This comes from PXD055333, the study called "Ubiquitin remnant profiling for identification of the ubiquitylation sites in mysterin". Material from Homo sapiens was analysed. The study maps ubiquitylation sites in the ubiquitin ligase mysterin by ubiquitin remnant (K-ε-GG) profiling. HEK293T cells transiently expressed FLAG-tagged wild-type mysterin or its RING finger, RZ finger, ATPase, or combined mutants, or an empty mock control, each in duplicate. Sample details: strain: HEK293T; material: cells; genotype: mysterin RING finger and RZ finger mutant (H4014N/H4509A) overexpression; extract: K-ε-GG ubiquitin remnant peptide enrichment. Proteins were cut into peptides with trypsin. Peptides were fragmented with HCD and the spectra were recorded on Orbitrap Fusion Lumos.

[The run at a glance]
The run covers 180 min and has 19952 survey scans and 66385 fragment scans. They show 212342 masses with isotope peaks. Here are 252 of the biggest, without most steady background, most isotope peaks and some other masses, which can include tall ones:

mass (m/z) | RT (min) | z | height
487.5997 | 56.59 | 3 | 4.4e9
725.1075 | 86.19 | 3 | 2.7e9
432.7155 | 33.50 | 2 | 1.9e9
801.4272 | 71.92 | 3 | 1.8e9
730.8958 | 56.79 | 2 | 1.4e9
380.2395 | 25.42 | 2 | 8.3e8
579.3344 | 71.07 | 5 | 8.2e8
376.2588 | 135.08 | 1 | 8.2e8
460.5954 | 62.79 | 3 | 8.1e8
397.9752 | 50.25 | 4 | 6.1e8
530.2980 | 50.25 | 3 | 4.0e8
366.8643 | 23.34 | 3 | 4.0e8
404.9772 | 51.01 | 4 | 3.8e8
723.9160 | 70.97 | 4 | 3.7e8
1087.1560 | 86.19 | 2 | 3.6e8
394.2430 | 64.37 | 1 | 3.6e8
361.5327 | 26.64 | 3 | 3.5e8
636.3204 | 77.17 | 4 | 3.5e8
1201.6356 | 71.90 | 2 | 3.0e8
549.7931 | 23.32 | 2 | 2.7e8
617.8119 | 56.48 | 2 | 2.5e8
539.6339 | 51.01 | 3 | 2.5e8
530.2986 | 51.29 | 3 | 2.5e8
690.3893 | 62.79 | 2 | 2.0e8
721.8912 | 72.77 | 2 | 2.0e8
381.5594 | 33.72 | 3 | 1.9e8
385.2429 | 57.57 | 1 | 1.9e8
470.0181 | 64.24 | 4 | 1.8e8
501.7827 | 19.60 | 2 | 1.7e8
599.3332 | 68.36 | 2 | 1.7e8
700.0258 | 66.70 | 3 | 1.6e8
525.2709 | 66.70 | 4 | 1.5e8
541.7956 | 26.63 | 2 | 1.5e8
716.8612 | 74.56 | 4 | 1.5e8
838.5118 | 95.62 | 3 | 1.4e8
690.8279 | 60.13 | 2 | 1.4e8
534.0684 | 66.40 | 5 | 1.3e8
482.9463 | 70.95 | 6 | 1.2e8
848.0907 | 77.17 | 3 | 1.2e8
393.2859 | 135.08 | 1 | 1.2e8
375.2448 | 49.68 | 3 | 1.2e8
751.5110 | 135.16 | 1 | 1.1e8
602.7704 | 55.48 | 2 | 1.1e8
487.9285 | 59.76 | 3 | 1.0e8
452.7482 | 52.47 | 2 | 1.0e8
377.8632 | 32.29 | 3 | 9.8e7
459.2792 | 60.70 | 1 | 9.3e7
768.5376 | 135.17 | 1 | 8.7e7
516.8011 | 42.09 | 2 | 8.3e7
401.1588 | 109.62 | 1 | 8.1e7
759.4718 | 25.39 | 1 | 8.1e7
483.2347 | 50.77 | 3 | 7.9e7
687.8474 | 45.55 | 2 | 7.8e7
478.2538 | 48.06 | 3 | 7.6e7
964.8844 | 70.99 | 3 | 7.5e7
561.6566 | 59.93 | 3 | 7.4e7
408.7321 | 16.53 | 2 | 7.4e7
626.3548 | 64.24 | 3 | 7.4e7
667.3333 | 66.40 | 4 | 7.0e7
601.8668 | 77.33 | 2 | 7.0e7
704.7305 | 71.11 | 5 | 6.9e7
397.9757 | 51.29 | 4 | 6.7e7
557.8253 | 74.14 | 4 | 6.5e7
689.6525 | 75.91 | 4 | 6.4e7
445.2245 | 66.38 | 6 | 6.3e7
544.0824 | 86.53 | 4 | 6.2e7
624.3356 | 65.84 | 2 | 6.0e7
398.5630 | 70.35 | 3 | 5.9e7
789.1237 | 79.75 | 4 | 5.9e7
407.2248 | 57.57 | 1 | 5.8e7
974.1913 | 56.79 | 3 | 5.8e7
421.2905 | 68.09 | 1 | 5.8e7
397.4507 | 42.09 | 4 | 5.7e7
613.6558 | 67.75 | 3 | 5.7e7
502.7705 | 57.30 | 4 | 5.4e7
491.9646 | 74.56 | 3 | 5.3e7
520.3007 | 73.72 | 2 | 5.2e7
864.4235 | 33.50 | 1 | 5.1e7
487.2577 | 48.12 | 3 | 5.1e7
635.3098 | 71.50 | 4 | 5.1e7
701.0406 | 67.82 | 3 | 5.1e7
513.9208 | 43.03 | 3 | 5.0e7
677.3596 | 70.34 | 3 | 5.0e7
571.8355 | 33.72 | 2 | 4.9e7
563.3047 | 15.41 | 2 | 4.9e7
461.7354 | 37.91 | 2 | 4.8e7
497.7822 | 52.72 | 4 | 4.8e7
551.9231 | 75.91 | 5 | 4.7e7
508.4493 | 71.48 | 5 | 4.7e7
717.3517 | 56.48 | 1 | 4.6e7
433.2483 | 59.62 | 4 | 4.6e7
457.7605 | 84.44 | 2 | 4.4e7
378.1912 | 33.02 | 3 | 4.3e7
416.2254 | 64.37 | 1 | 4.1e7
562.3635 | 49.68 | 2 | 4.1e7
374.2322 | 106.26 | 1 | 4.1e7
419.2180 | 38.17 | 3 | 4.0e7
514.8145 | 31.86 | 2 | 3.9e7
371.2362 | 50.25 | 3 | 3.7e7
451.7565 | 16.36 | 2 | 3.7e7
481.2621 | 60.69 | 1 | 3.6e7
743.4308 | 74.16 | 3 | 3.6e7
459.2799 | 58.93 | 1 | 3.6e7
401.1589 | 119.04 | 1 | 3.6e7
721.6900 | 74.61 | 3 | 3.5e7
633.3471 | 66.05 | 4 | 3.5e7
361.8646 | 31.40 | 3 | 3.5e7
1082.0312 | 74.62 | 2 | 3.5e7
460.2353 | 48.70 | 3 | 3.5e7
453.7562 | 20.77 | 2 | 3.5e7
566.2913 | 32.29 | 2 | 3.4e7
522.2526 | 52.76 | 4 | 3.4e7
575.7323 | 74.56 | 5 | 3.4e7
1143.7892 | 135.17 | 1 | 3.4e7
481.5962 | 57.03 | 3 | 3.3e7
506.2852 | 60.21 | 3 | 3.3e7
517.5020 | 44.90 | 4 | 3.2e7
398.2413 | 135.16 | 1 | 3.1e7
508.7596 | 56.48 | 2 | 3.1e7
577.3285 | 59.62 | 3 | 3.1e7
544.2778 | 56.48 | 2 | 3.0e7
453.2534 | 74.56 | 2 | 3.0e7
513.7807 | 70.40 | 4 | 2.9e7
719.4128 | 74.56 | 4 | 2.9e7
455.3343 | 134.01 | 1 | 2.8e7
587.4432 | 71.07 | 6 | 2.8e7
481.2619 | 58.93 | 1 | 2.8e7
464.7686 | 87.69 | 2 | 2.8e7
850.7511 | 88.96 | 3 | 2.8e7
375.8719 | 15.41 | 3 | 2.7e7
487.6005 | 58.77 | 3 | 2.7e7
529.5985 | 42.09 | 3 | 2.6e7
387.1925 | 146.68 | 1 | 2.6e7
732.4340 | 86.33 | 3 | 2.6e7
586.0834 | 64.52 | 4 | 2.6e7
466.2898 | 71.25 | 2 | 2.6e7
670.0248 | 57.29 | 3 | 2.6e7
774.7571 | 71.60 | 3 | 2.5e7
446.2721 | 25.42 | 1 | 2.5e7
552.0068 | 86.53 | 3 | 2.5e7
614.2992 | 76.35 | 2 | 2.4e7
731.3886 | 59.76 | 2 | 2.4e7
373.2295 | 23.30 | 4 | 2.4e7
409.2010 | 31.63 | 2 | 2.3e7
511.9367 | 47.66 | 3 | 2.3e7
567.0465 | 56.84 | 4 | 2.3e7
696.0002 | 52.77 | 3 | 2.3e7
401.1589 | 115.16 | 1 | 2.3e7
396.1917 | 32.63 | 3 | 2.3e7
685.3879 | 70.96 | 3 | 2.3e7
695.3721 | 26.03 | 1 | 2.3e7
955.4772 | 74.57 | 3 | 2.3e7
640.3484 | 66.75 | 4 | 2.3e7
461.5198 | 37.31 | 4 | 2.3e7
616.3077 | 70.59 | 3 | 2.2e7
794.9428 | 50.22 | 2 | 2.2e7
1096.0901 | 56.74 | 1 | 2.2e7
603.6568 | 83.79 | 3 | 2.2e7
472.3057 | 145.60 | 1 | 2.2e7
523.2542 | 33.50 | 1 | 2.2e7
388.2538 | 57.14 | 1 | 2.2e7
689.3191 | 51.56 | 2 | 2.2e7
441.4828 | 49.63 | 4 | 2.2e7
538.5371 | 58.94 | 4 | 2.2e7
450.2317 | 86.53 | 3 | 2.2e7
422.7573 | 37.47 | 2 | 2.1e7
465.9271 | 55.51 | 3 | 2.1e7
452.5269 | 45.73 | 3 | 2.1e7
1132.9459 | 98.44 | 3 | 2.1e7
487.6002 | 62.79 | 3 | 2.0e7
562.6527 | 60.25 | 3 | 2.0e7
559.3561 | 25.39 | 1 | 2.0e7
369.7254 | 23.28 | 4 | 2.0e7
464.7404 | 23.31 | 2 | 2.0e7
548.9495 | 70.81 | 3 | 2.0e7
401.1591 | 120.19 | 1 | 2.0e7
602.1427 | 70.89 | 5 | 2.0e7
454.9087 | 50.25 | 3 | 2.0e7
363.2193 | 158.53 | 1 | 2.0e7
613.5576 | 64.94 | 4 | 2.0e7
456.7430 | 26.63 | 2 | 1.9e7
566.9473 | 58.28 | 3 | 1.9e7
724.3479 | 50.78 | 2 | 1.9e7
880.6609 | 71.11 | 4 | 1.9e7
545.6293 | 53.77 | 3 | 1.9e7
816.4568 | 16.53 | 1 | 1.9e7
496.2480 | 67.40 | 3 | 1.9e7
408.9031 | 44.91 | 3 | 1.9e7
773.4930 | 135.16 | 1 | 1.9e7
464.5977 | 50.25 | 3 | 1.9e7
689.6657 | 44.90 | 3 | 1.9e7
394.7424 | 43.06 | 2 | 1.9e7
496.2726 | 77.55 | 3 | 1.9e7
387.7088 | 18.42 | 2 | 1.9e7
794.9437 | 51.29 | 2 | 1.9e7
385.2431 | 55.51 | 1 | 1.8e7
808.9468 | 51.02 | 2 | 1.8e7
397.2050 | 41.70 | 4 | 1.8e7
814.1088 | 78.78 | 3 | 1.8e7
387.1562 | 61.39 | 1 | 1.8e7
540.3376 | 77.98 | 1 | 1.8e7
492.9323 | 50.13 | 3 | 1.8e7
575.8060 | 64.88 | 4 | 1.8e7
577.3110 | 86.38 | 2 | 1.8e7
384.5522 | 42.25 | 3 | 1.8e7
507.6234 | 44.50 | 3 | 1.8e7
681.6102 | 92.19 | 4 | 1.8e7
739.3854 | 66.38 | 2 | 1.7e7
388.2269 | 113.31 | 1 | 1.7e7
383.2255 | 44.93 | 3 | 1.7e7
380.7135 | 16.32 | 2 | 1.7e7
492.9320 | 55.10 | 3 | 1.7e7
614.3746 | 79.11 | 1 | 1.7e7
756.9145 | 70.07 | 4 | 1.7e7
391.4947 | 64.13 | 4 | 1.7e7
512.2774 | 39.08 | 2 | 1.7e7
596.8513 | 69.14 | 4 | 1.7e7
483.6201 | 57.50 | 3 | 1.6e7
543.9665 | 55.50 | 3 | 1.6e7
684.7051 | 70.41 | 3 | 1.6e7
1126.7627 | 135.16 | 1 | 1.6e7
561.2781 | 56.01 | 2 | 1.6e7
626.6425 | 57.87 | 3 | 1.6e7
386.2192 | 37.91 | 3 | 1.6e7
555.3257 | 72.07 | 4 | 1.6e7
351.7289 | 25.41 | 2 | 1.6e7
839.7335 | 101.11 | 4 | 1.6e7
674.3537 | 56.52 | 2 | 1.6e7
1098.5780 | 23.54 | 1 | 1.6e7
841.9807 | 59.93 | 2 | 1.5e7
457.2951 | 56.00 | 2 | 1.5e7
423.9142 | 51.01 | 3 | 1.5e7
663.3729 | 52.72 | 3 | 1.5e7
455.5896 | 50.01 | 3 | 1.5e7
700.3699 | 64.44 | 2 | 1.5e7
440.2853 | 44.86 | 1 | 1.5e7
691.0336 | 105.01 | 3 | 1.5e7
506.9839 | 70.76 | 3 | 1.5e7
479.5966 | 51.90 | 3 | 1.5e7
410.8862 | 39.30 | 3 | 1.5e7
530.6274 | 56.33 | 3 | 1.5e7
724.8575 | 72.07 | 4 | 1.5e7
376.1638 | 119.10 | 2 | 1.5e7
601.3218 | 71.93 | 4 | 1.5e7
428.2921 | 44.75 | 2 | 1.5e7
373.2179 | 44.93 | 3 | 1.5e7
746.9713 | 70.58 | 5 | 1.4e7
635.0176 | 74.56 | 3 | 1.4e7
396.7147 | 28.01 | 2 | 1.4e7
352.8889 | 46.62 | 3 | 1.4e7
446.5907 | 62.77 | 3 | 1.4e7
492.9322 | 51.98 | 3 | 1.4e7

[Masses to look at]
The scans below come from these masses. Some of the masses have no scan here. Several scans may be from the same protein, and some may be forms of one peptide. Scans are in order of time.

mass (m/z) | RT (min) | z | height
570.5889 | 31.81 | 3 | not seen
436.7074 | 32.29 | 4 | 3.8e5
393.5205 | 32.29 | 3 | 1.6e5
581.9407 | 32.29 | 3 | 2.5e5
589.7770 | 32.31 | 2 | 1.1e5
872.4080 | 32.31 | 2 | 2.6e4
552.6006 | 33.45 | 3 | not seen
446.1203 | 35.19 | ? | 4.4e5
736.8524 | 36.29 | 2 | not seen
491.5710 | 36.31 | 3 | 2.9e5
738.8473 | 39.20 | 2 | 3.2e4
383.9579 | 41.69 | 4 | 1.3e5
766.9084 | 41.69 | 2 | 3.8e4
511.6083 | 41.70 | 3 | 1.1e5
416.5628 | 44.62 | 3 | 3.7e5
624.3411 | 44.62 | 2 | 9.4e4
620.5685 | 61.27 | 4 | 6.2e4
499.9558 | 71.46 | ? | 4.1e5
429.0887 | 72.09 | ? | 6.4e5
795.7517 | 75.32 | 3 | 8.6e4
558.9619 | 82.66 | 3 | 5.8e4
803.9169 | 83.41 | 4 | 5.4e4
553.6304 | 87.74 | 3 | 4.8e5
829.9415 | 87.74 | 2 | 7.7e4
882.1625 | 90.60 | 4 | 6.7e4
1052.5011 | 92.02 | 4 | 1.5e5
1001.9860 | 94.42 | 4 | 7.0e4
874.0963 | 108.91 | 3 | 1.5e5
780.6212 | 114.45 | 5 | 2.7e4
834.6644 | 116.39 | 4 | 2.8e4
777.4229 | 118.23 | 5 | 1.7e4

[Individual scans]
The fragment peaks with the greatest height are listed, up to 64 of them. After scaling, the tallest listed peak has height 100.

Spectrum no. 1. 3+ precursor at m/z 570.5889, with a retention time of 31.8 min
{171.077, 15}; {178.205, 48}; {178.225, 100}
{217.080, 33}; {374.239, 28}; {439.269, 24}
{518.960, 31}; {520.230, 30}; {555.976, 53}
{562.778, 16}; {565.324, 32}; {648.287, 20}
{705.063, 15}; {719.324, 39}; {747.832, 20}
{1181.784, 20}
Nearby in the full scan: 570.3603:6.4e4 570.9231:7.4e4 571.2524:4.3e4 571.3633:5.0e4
Top candidate: TDTSQESK[+114.0429]AQANC[+57.0215]R
Confidence: fairly high, 90%
Also possible: none
Source protein: Exportin-5 (XPO5, Q9HAV4)
Peak assignments: b2 = 217.080, y4 = 520.230, y5 = 648.287, y6 = 719.324

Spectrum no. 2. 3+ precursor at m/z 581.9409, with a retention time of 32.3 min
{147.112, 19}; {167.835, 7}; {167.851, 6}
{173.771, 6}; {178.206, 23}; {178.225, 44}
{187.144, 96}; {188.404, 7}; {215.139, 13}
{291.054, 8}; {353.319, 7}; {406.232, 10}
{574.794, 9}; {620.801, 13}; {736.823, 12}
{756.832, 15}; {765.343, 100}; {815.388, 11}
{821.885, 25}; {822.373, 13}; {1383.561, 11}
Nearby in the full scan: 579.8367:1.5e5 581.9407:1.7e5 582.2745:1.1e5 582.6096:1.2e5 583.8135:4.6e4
Top candidate: LTC[+57.0215]ERC[+57.0215]SRNFC[+57.0215]IK
Confidence: fairly high, 90%
Also possible: none
Source protein: AN1-type zinc finger protein 2B (ZFAND2B, Q8WV99)
Peak assignments: y1 = 147.112, a2 = 187.144, b2 = 215.139, y9++ = 620.801, y11-NH3++ = 756.832, y11++ = 765.343

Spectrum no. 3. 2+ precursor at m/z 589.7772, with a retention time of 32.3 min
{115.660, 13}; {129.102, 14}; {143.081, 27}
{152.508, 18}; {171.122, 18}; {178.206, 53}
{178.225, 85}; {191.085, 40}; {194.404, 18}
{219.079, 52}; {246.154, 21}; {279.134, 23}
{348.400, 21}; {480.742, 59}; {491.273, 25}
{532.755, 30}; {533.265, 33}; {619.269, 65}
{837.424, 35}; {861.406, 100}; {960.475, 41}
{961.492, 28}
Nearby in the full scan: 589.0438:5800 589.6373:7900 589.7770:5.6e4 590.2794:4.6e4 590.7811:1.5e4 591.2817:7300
Top candidate: SMVK[+114.0429]EDEAR
Confidence: high, 99%
Also possible: none
Source protein: ADP-ribosylation factor-binding protein GGA3 (GGA3, Q9NZ52)
Peak assignments: a2 = 191.085, b2 = 219.079, y2 = 246.154, y7++ = 480.742, y5 = 619.269, y6 = 861.406, y7 = 960.475

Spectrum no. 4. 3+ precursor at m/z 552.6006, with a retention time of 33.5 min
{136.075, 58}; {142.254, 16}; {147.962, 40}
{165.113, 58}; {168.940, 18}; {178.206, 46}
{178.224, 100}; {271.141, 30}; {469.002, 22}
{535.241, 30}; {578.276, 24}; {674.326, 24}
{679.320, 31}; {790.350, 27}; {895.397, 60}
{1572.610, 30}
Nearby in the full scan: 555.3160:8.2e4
Top candidate: YQQVK[+114.0429]TDTSQESK
Confidence: fairly high, 90%
Also possible: none
Source protein: Exportin-5 (XPO5, Q9HAV4)
Peak assignments: imm(Y) = 136.075, y5 = 578.276, y11-NH3++ = 674.326, y6 = 679.320, y8 = 895.397

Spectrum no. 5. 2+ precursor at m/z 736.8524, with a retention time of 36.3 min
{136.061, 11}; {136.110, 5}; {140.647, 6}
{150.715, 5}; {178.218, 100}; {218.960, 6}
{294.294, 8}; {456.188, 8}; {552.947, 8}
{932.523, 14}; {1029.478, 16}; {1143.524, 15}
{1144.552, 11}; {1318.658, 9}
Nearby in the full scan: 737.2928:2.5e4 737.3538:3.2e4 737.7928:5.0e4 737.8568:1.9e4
Top candidate: SK[+114.0429]NPDDLQEANK
Confidence: low, 60%
Also possible: none of these, low, 40%
Source protein: ADP-ribosylation factor-binding protein GGA3 (GGA3, Q9NZ52), if the peptide is right
Peak assignments: y9 = 1029.478, y10 = 1143.524

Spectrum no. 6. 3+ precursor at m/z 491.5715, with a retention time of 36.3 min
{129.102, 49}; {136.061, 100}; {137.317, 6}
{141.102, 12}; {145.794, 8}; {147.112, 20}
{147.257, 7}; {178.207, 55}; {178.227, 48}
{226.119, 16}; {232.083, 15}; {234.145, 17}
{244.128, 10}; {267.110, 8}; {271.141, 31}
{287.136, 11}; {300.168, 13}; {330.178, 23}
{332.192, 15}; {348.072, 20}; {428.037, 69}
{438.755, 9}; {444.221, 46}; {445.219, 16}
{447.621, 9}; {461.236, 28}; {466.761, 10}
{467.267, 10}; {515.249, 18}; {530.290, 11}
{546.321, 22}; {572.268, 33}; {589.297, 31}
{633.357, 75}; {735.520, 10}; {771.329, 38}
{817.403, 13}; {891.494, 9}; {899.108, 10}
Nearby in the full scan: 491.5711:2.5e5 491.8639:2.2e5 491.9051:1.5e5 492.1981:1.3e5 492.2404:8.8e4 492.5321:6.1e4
Top candidate: SK[+114.0429]NPDDLQEANK
Confidence: high, 99%
Also possible: none
Source protein: ADP-ribosylation factor-binding protein GGA3 (GGA3, Q9NZ52)
Peak assignments: y1-H2O = 129.102, y1 = 147.112, y2-NH3 = 244.128, b4++ = 271.141, b2 = 330.178, y3 = 332.192, b3 = 444.221, y4 = 461.236, y9++ = 515.249, y10++ = 572.268, y5 = 589.297, b6 = 771.329, y7 = 817.403

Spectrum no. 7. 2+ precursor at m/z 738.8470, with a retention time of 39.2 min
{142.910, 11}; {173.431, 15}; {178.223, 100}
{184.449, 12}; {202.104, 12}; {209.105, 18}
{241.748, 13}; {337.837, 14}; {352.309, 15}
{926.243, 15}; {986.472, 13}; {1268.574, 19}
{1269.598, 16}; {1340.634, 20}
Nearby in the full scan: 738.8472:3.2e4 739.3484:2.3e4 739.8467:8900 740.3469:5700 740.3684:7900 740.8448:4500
Top candidate: HAC[+57.0215]SSIIK[+114.0429]MC[+57.0215]R
Confidence: low, 60%
Also possible: none of these, low, 40%
Source protein: Exportin-5 (XPO5, Q9HAV4), if the peptide is right
Peak assignments: b2 = 209.105, y9 = 1268.574

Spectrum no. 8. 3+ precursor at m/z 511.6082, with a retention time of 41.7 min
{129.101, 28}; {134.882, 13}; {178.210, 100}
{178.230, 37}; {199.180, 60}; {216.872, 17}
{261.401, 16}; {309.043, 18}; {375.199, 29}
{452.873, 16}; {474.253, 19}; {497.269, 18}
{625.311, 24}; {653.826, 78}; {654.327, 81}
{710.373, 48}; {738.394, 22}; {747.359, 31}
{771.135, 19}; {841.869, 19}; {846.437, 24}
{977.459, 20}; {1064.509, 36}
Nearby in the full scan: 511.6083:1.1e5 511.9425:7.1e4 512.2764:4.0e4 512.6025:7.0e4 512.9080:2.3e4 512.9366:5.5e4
Top candidate: LIK[+114.0429]SMVKEDEAR
Confidence: high, 99%
Also possible: none
Source protein: ADP-ribosylation factor-binding protein GGA3 (GGA3, Q9NZ52)
Peak assignments: a2 = 199.180, y3 = 375.199, y10++ = 653.826, y10++ iso1 = 654.327, y11++ = 710.373, y6 = 747.359, y7 = 846.437, y8 = 977.459, y9 = 1064.509

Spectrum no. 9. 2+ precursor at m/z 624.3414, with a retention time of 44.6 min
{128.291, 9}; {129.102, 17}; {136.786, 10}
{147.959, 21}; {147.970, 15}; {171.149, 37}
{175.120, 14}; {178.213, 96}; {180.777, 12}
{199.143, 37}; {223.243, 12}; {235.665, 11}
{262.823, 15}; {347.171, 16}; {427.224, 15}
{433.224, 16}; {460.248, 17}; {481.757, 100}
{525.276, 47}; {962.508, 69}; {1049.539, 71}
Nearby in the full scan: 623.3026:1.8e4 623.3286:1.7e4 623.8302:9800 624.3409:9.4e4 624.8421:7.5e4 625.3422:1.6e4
Top candidate: VVSPK[+114.0429]YLGDR
Confidence: high, 99%
Also possible: none
Source protein: ADP-ribosylation factor-binding protein GGA3 (GGA3, Q9NZ52)
Peak assignments: a2 = 171.149, y1 = 175.120, b2 = 199.143, y3 = 347.171, y6++ = 433.224, y4 = 460.248, y7++ = 481.757, y8++ = 525.276, y7 = 962.508, y8 = 1049.539

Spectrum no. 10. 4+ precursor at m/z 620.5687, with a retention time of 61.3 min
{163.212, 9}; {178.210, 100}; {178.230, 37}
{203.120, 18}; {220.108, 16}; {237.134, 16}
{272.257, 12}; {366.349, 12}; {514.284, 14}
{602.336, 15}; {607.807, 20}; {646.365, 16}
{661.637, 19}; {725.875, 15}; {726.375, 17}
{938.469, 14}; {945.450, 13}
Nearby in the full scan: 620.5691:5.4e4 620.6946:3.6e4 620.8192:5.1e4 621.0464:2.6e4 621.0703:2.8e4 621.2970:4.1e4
Top candidate: VHPNSVHIC[+57.0215]AVVVEYETK[+114.0429]AGR
Confidence: fairly high, 90%
Also possible: none
Source protein: NADPH--cytochrome P450 reductase (POR, P16435)
Peak assignments: b2 = 237.134, b11++ = 607.807, y5 = 646.365, b18+++ = 726.375, y7 = 938.469

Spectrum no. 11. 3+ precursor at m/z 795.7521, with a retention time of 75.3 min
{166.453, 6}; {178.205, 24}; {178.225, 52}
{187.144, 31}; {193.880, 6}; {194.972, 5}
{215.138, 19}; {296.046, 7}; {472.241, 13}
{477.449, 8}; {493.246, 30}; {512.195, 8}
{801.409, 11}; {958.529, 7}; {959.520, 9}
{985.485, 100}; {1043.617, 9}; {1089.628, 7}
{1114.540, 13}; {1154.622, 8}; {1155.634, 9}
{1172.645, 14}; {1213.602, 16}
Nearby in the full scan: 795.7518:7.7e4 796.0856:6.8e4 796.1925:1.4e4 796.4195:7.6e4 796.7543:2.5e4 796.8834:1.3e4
Top candidate: TGQLVSRLTTDVQEFK[+114.0429]SSFK
Confidence: low, 55%
Also possible: none of these, low, 45%
Source protein: Mitochondrial potassium channel ATP-binding subunit (ABCB8, Q9NUT2), if the peptide is right
Peak assignments: b16++ = 959.520, y8 = 1114.540, b11-H2O = 1154.622, b11-H2O iso1 = 1155.634, b11 = 1172.645, y9 = 1213.602

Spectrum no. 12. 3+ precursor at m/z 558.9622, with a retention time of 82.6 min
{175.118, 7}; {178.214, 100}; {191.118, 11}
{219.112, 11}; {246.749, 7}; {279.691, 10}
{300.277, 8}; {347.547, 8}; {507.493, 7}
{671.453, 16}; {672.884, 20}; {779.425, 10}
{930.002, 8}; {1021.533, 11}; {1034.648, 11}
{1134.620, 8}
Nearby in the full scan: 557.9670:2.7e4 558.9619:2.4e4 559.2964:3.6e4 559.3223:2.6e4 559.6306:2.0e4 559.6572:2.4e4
Top candidate: M[+15.9949]SFC[+57.0215]VYSILGVVKR
Confidence: fairly high, 90%
Also possible: none
Source protein: Exportin-5 (XPO5, Q9HAV4)
Peak assignments: y1 = 175.118, y5++ = 279.691, y6 = 671.453, y9 = 1034.648

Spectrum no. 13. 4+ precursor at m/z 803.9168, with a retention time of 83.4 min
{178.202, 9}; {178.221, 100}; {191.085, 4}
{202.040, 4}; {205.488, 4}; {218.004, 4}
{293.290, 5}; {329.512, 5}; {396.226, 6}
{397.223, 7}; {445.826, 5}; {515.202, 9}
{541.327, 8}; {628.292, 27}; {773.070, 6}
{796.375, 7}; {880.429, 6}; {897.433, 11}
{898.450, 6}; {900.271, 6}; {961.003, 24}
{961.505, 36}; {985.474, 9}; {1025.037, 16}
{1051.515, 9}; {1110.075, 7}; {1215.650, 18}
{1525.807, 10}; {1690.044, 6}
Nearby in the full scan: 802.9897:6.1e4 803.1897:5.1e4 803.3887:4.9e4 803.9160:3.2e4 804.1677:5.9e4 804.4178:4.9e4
Top candidate: [+42.0106]-MFHGIPATPGIGAPGNK[+114.0429]PELYEEVKLYK
Confidence: low, 45%
Also possible: [+42.0106]-MFHGIPATPGIGAPGNKPELYEEVK[+114.0429]LYK, low, 40%; none of these, very low, 15%
The fragments leave the site open.
Source protein: Vacuolar protein sorting-associated protein 28 homolog (VPS28, Q9UK41)
Peak assignments (first sequence): int(PGIGA) = 396.226, b4 = 515.202, b5 = 628.292, b7 = 796.375, b8 = 897.433, y15++ = 961.003, y15++ iso1 = 961.505, y17++ = 1025.037, b10 = 1051.515, y19++ = 1110.075

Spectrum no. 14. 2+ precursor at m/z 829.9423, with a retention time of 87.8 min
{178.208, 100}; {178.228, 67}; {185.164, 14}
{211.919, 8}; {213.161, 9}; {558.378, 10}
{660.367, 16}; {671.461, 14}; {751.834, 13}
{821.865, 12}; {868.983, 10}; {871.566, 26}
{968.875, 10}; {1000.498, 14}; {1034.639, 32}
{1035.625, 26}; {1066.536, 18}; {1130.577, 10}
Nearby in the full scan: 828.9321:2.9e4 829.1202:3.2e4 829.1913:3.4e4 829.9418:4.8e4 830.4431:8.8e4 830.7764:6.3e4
Top candidate: MSFC[+57.0215]VYSILGVVKR
Confidence: fairly high, 90%
Also possible: none
Source protein: Exportin-5 (XPO5, Q9HAV4)
Peak assignments: y5 = 558.378, y6 = 671.461, y8 = 871.566, y9 = 1034.639

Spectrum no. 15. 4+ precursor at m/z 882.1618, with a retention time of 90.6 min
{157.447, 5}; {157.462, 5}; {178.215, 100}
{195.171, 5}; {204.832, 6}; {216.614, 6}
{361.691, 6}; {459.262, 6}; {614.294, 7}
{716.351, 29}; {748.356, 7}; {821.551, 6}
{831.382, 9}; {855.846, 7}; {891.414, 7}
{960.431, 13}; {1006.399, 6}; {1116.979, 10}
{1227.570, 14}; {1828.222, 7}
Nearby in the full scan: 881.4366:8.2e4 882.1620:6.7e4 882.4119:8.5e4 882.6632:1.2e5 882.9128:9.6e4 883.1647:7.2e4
Top candidate: VLSDVDAFIAYVGTDQK[+114.0429]SC[+57.0215]DPGLEDPC[+57.0215]GLNR
Confidence: low, 60%
Also possible: none of these, low, 40%
Source protein: Exportin-5 (XPO5, Q9HAV4), if the peptide is right
Peak assignments: y4 = 459.262, y11++ = 614.294, y6 = 716.351, y7 = 831.382, y8 = 960.431, y19++ = 1116.979, y11 = 1227.570

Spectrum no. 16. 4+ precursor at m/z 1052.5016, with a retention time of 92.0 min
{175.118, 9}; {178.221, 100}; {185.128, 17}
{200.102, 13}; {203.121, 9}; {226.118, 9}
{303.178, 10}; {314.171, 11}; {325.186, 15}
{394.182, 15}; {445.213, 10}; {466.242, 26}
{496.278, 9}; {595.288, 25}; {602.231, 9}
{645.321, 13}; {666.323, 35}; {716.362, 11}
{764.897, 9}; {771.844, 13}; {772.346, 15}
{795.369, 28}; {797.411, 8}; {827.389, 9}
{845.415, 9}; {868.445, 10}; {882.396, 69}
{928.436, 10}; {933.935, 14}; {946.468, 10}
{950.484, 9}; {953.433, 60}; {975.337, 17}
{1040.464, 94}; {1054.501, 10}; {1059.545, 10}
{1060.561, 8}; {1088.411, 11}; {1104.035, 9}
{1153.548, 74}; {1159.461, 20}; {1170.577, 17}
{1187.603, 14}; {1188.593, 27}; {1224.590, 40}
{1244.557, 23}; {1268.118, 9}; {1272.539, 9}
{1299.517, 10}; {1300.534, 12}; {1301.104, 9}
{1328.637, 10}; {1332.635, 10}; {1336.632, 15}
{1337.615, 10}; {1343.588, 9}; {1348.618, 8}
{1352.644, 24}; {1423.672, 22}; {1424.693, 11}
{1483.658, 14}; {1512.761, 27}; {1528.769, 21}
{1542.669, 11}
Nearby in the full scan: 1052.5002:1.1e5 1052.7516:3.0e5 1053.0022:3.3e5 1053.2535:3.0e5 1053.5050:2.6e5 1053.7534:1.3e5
Top candidate: ALEMSLAETK[+114.0429]PQVPSC[+57.0215]QEEEDLALAQALSASEAEYQR
Confidence: high, 99%
Also possible: none
Source protein: AN1-type zinc finger protein 2B (ZFAND2B, Q8WV99)
Peak assignments: y1 = 175.118, b2 = 185.128, int(AQ) = 200.102, int(PQ) = 226.118, y2 = 303.178, b3 = 314.171, int(PQV) = 325.186, b4 = 445.213, y3 = 466.242, y4 = 595.288, b6 = 645.321, y5 = 666.323, b7 = 716.362, y6 = 795.369, b8-H2O = 827.389, b8 = 845.415, y7 = 882.396, b9-H2O = 928.436, b9 = 946.468, y8 = 953.433, y9 = 1040.464, y10 = 1153.548, b10-H2O = 1170.577, b10 = 1188.593, y11 = 1224.590, y12 = 1352.644, y13 = 1423.672, b13 = 1512.761

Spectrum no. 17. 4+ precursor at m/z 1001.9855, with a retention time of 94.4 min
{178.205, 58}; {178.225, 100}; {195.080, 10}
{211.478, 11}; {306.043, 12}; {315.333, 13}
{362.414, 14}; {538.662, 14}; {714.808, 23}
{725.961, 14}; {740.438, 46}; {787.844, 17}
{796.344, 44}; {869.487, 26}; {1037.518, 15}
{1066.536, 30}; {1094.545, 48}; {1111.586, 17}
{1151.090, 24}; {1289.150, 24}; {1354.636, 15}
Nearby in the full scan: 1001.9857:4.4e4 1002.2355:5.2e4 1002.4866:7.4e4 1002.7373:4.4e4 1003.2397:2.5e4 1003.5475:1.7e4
Top candidate: ATNPSNRQEDWEYIIGFC[+57.0215]DQINK[+114.0429]ELEGPQIAVR
Confidence: low, 60%
Also possible: none of these, low, 40%
Source protein: ADP-ribosylation factor-binding protein GGA3 (GGA3, Q9NZ52), if the peptide is right
Peak assignments: b12++ = 714.808, y7 = 740.438, b13-NH3++ = 787.844, b13++ = 796.344, y8 = 869.487, y18++ = 1094.545, y19++ = 1151.090, y21++ = 1289.150

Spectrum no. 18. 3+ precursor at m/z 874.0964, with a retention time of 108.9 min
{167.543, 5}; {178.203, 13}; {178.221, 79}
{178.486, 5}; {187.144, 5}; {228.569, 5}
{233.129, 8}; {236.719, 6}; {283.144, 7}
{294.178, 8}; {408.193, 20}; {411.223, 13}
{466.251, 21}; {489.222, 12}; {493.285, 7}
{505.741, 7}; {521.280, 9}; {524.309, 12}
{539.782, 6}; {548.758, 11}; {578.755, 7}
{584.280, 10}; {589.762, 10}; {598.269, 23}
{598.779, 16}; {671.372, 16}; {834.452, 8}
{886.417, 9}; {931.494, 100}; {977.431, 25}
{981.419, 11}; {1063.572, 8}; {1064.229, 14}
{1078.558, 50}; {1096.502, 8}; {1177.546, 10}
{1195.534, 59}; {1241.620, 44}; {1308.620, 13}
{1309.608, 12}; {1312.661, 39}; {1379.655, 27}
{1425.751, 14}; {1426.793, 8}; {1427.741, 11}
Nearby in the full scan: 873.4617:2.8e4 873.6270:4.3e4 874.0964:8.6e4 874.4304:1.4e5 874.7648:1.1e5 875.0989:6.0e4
Top candidate: TLFHFGNC[+57.0215]FALAYFPYFITYK
Confidence: high, 99%
Also possible: none
Source protein: BOS complex subunit TMEM147 (TMEM147, Q9BVK8)
Peak assignments: a2 = 187.144, int(YFP) = 408.193, y3 = 411.223, y7++ = 466.251, b8++ = 489.222, int(PYFI) = 521.280, y4 = 524.309, y8++ = 539.782, b10-NH3++ = 589.762, b10++ = 598.269, y5 = 671.372, y7 = 931.494, b8 = 977.431, y8 = 1078.558, b10 = 1195.534, y9 = 1241.620, b11 = 1308.620, y10 = 1312.661, b12 = 1379.655, y11 = 1425.751

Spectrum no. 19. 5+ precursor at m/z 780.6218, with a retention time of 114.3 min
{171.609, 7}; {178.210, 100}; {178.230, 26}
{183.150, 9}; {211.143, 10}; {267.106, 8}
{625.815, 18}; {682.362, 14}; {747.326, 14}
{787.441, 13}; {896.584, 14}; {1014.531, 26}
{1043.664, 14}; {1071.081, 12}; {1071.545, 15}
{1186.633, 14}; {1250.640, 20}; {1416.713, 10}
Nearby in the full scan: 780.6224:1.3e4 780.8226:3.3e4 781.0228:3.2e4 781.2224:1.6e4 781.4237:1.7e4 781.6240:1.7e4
Top candidate: VFVKPLVLFC[+57.0215]PPEHYEALVSPILGPLFTYLHM[+15.9949]R
Confidence: low, 60%
Also possible: none of these, low, 40%
Source protein: Exportin-5 (XPO5, Q9HAV4), if the peptide is right
Peak assignments: y10++ = 625.815, y11++ = 682.362, y13++ = 787.441, b8 = 896.584, b9 = 1043.664, y10-CH4SO = 1186.633, y10 = 1250.640

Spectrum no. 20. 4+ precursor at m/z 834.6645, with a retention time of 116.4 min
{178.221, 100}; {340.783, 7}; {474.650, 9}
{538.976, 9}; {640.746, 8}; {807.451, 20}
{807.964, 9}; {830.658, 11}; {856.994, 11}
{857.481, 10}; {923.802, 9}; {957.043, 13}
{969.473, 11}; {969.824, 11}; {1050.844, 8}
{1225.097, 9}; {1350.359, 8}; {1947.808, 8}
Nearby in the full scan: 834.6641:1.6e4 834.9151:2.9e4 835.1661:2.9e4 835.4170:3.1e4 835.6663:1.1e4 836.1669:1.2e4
Top candidate: GLQMHGQHDGC[+57.0215]MASLVHLAFQIYEALRPR
Confidence: low, 60%
Also possible: none of these, low, 40%
Source protein: Exportin-5 (XPO5, Q9HAV4), if the peptide is right
Peak assignments: y13++ = 807.451, y14++ = 856.994, y24+++ = 923.802, y16++ = 957.043, y25+++ = 969.473

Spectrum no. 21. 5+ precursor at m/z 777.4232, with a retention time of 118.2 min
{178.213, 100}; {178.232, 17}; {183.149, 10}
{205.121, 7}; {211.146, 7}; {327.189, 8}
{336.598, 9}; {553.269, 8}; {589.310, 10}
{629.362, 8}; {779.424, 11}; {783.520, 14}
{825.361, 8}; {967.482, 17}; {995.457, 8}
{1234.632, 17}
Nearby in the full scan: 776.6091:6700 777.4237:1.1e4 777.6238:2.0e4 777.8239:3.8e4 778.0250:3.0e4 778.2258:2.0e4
Top candidate: VFVKPLVLFC[+57.0215]PPEHYEALVSPILGPLFTYLHMR
Confidence: low, 60%
Also possible: none of these, low, 40%
Source protein: Exportin-5 (XPO5, Q9HAV4), if the peptide is right
Peak assignments: y9++ = 589.310, y13++ = 779.424, b7 = 783.520, y7 = 967.482, y10 = 1234.632

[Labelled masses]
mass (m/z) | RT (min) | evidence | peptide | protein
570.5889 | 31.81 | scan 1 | TDTSQESK[+114.0429]AQANC[+57.0215]R | XPO5
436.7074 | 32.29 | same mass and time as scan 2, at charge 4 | LTC[+57.0215]ERC[+57.0215]SRNFC[+57.0215]IK | ZFAND2B
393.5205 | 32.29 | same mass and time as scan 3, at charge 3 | SMVK[+114.0429]EDEAR | GGA3
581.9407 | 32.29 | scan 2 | LTC[+57.0215]ERC[+57.0215]SRNFC[+57.0215]IK | ZFAND2B
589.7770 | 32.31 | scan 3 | SMVK[+114.0429]EDEAR | GGA3
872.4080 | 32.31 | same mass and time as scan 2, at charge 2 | LTC[+57.0215]ERC[+57.0215]SRNFC[+57.0215]IK | ZFAND2B
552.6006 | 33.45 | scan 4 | YQQVK[+114.0429]TDTSQESK | XPO5
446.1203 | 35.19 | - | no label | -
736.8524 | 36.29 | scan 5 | SK[+114.0429]NPDDLQEANK (uncertain) | GGA3, if the peptide is right
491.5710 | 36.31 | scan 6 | SK[+114.0429]NPDDLQEANK | GGA3
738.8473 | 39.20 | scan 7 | HAC[+57.0215]SSIIK[+114.0429]MC[+57.0215]R (uncertain) | XPO5, if the peptide is right
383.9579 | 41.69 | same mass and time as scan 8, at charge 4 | LIK[+114.0429]SMVKEDEAR | GGA3
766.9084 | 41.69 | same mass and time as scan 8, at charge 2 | LIK[+114.0429]SMVKEDEAR | GGA3
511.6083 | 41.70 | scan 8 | LIK[+114.0429]SMVKEDEAR | GGA3
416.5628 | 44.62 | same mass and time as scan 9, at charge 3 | VVSPK[+114.0429]YLGDR | GGA3
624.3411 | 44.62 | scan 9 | VVSPK[+114.0429]YLGDR | GGA3
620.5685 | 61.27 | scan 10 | VHPNSVHIC[+57.0215]AVVVEYETK[+114.0429]AGR | POR
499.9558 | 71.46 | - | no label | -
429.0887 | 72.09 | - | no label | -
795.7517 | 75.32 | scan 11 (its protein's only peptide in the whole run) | TGQLVSRLTTDVQEFK[+114.0429]SSFK (uncertain) | ABCB8, if the peptide is right (rests on one peptide)
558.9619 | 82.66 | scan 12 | M[+15.9949]SFC[+57.0215]VYSILGVVKR | XPO5
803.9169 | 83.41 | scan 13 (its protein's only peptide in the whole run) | [+42.0106]-MFHGIPATPGIGAPGNK[+114.0429]PELYEEVKLYK (site uncertain) | VPS28 (rests on one peptide)
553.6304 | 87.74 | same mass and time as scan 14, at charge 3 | MSFC[+57.0215]VYSILGVVKR | XPO5
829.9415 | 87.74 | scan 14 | MSFC[+57.0215]VYSILGVVKR | XPO5
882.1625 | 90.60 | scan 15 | VLSDVDAFIAYVGTDQK[+114.0429]SC[+57.0215]DPGLEDPC[+57.0215]GLNR (uncertain) | XPO5, if the peptide is right
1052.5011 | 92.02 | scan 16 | ALEMSLAETK[+114.0429]PQVPSC[+57.0215]QEEEDLALAQALSASEAEYQR | ZFAND2B
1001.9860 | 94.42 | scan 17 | ATNPSNRQEDWEYIIGFC[+57.0215]DQINK[+114.0429]ELEGPQIAVR (uncertain) | GGA3, if the peptide is right
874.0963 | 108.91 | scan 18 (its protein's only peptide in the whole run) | TLFHFGNC[+57.0215]FALAYFPYFITYK | TMEM147 (rests on one peptide)
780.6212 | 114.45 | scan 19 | VFVKPLVLFC[+57.0215]PPEHYEALVSPILGPLFTYLHM[+15.9949]R (uncertain) | XPO5, if the peptide is right
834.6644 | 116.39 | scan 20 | GLQMHGQHDGC[+57.0215]MASLVHLAFQIYEALRPR (uncertain) | XPO5, if the peptide is right
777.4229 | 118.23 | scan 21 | VFVKPLVLFC[+57.0215]PPEHYEALVSPILGPLFTYLHMR (uncertain) | XPO5, if the peptide is right

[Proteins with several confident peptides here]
- Scans 1, 4, 12 and 14: 3 peptides of Exportin-5 (XPO5, Q9HAV4). These scans cover residues 204-222 and 721-734 of its 1204 residues. Scans 7, 15, 19, 20 and 21 may belong here too.
- Scans 2 and 16: 2 peptides of AN1-type zinc finger protein 2B (ZFAND2B, Q8WV99). These scans cover residues 113-125 and 205-241 of its 257 residues.
- Scans 3, 6, 8 and 9: 4 peptides of ADP-ribosylation factor-binding protein GGA3 (GGA3, Q9NZ52). These scans cover residues 96-105 and 184-207 of its 723 residues. Scans 5 and 17 may belong here too.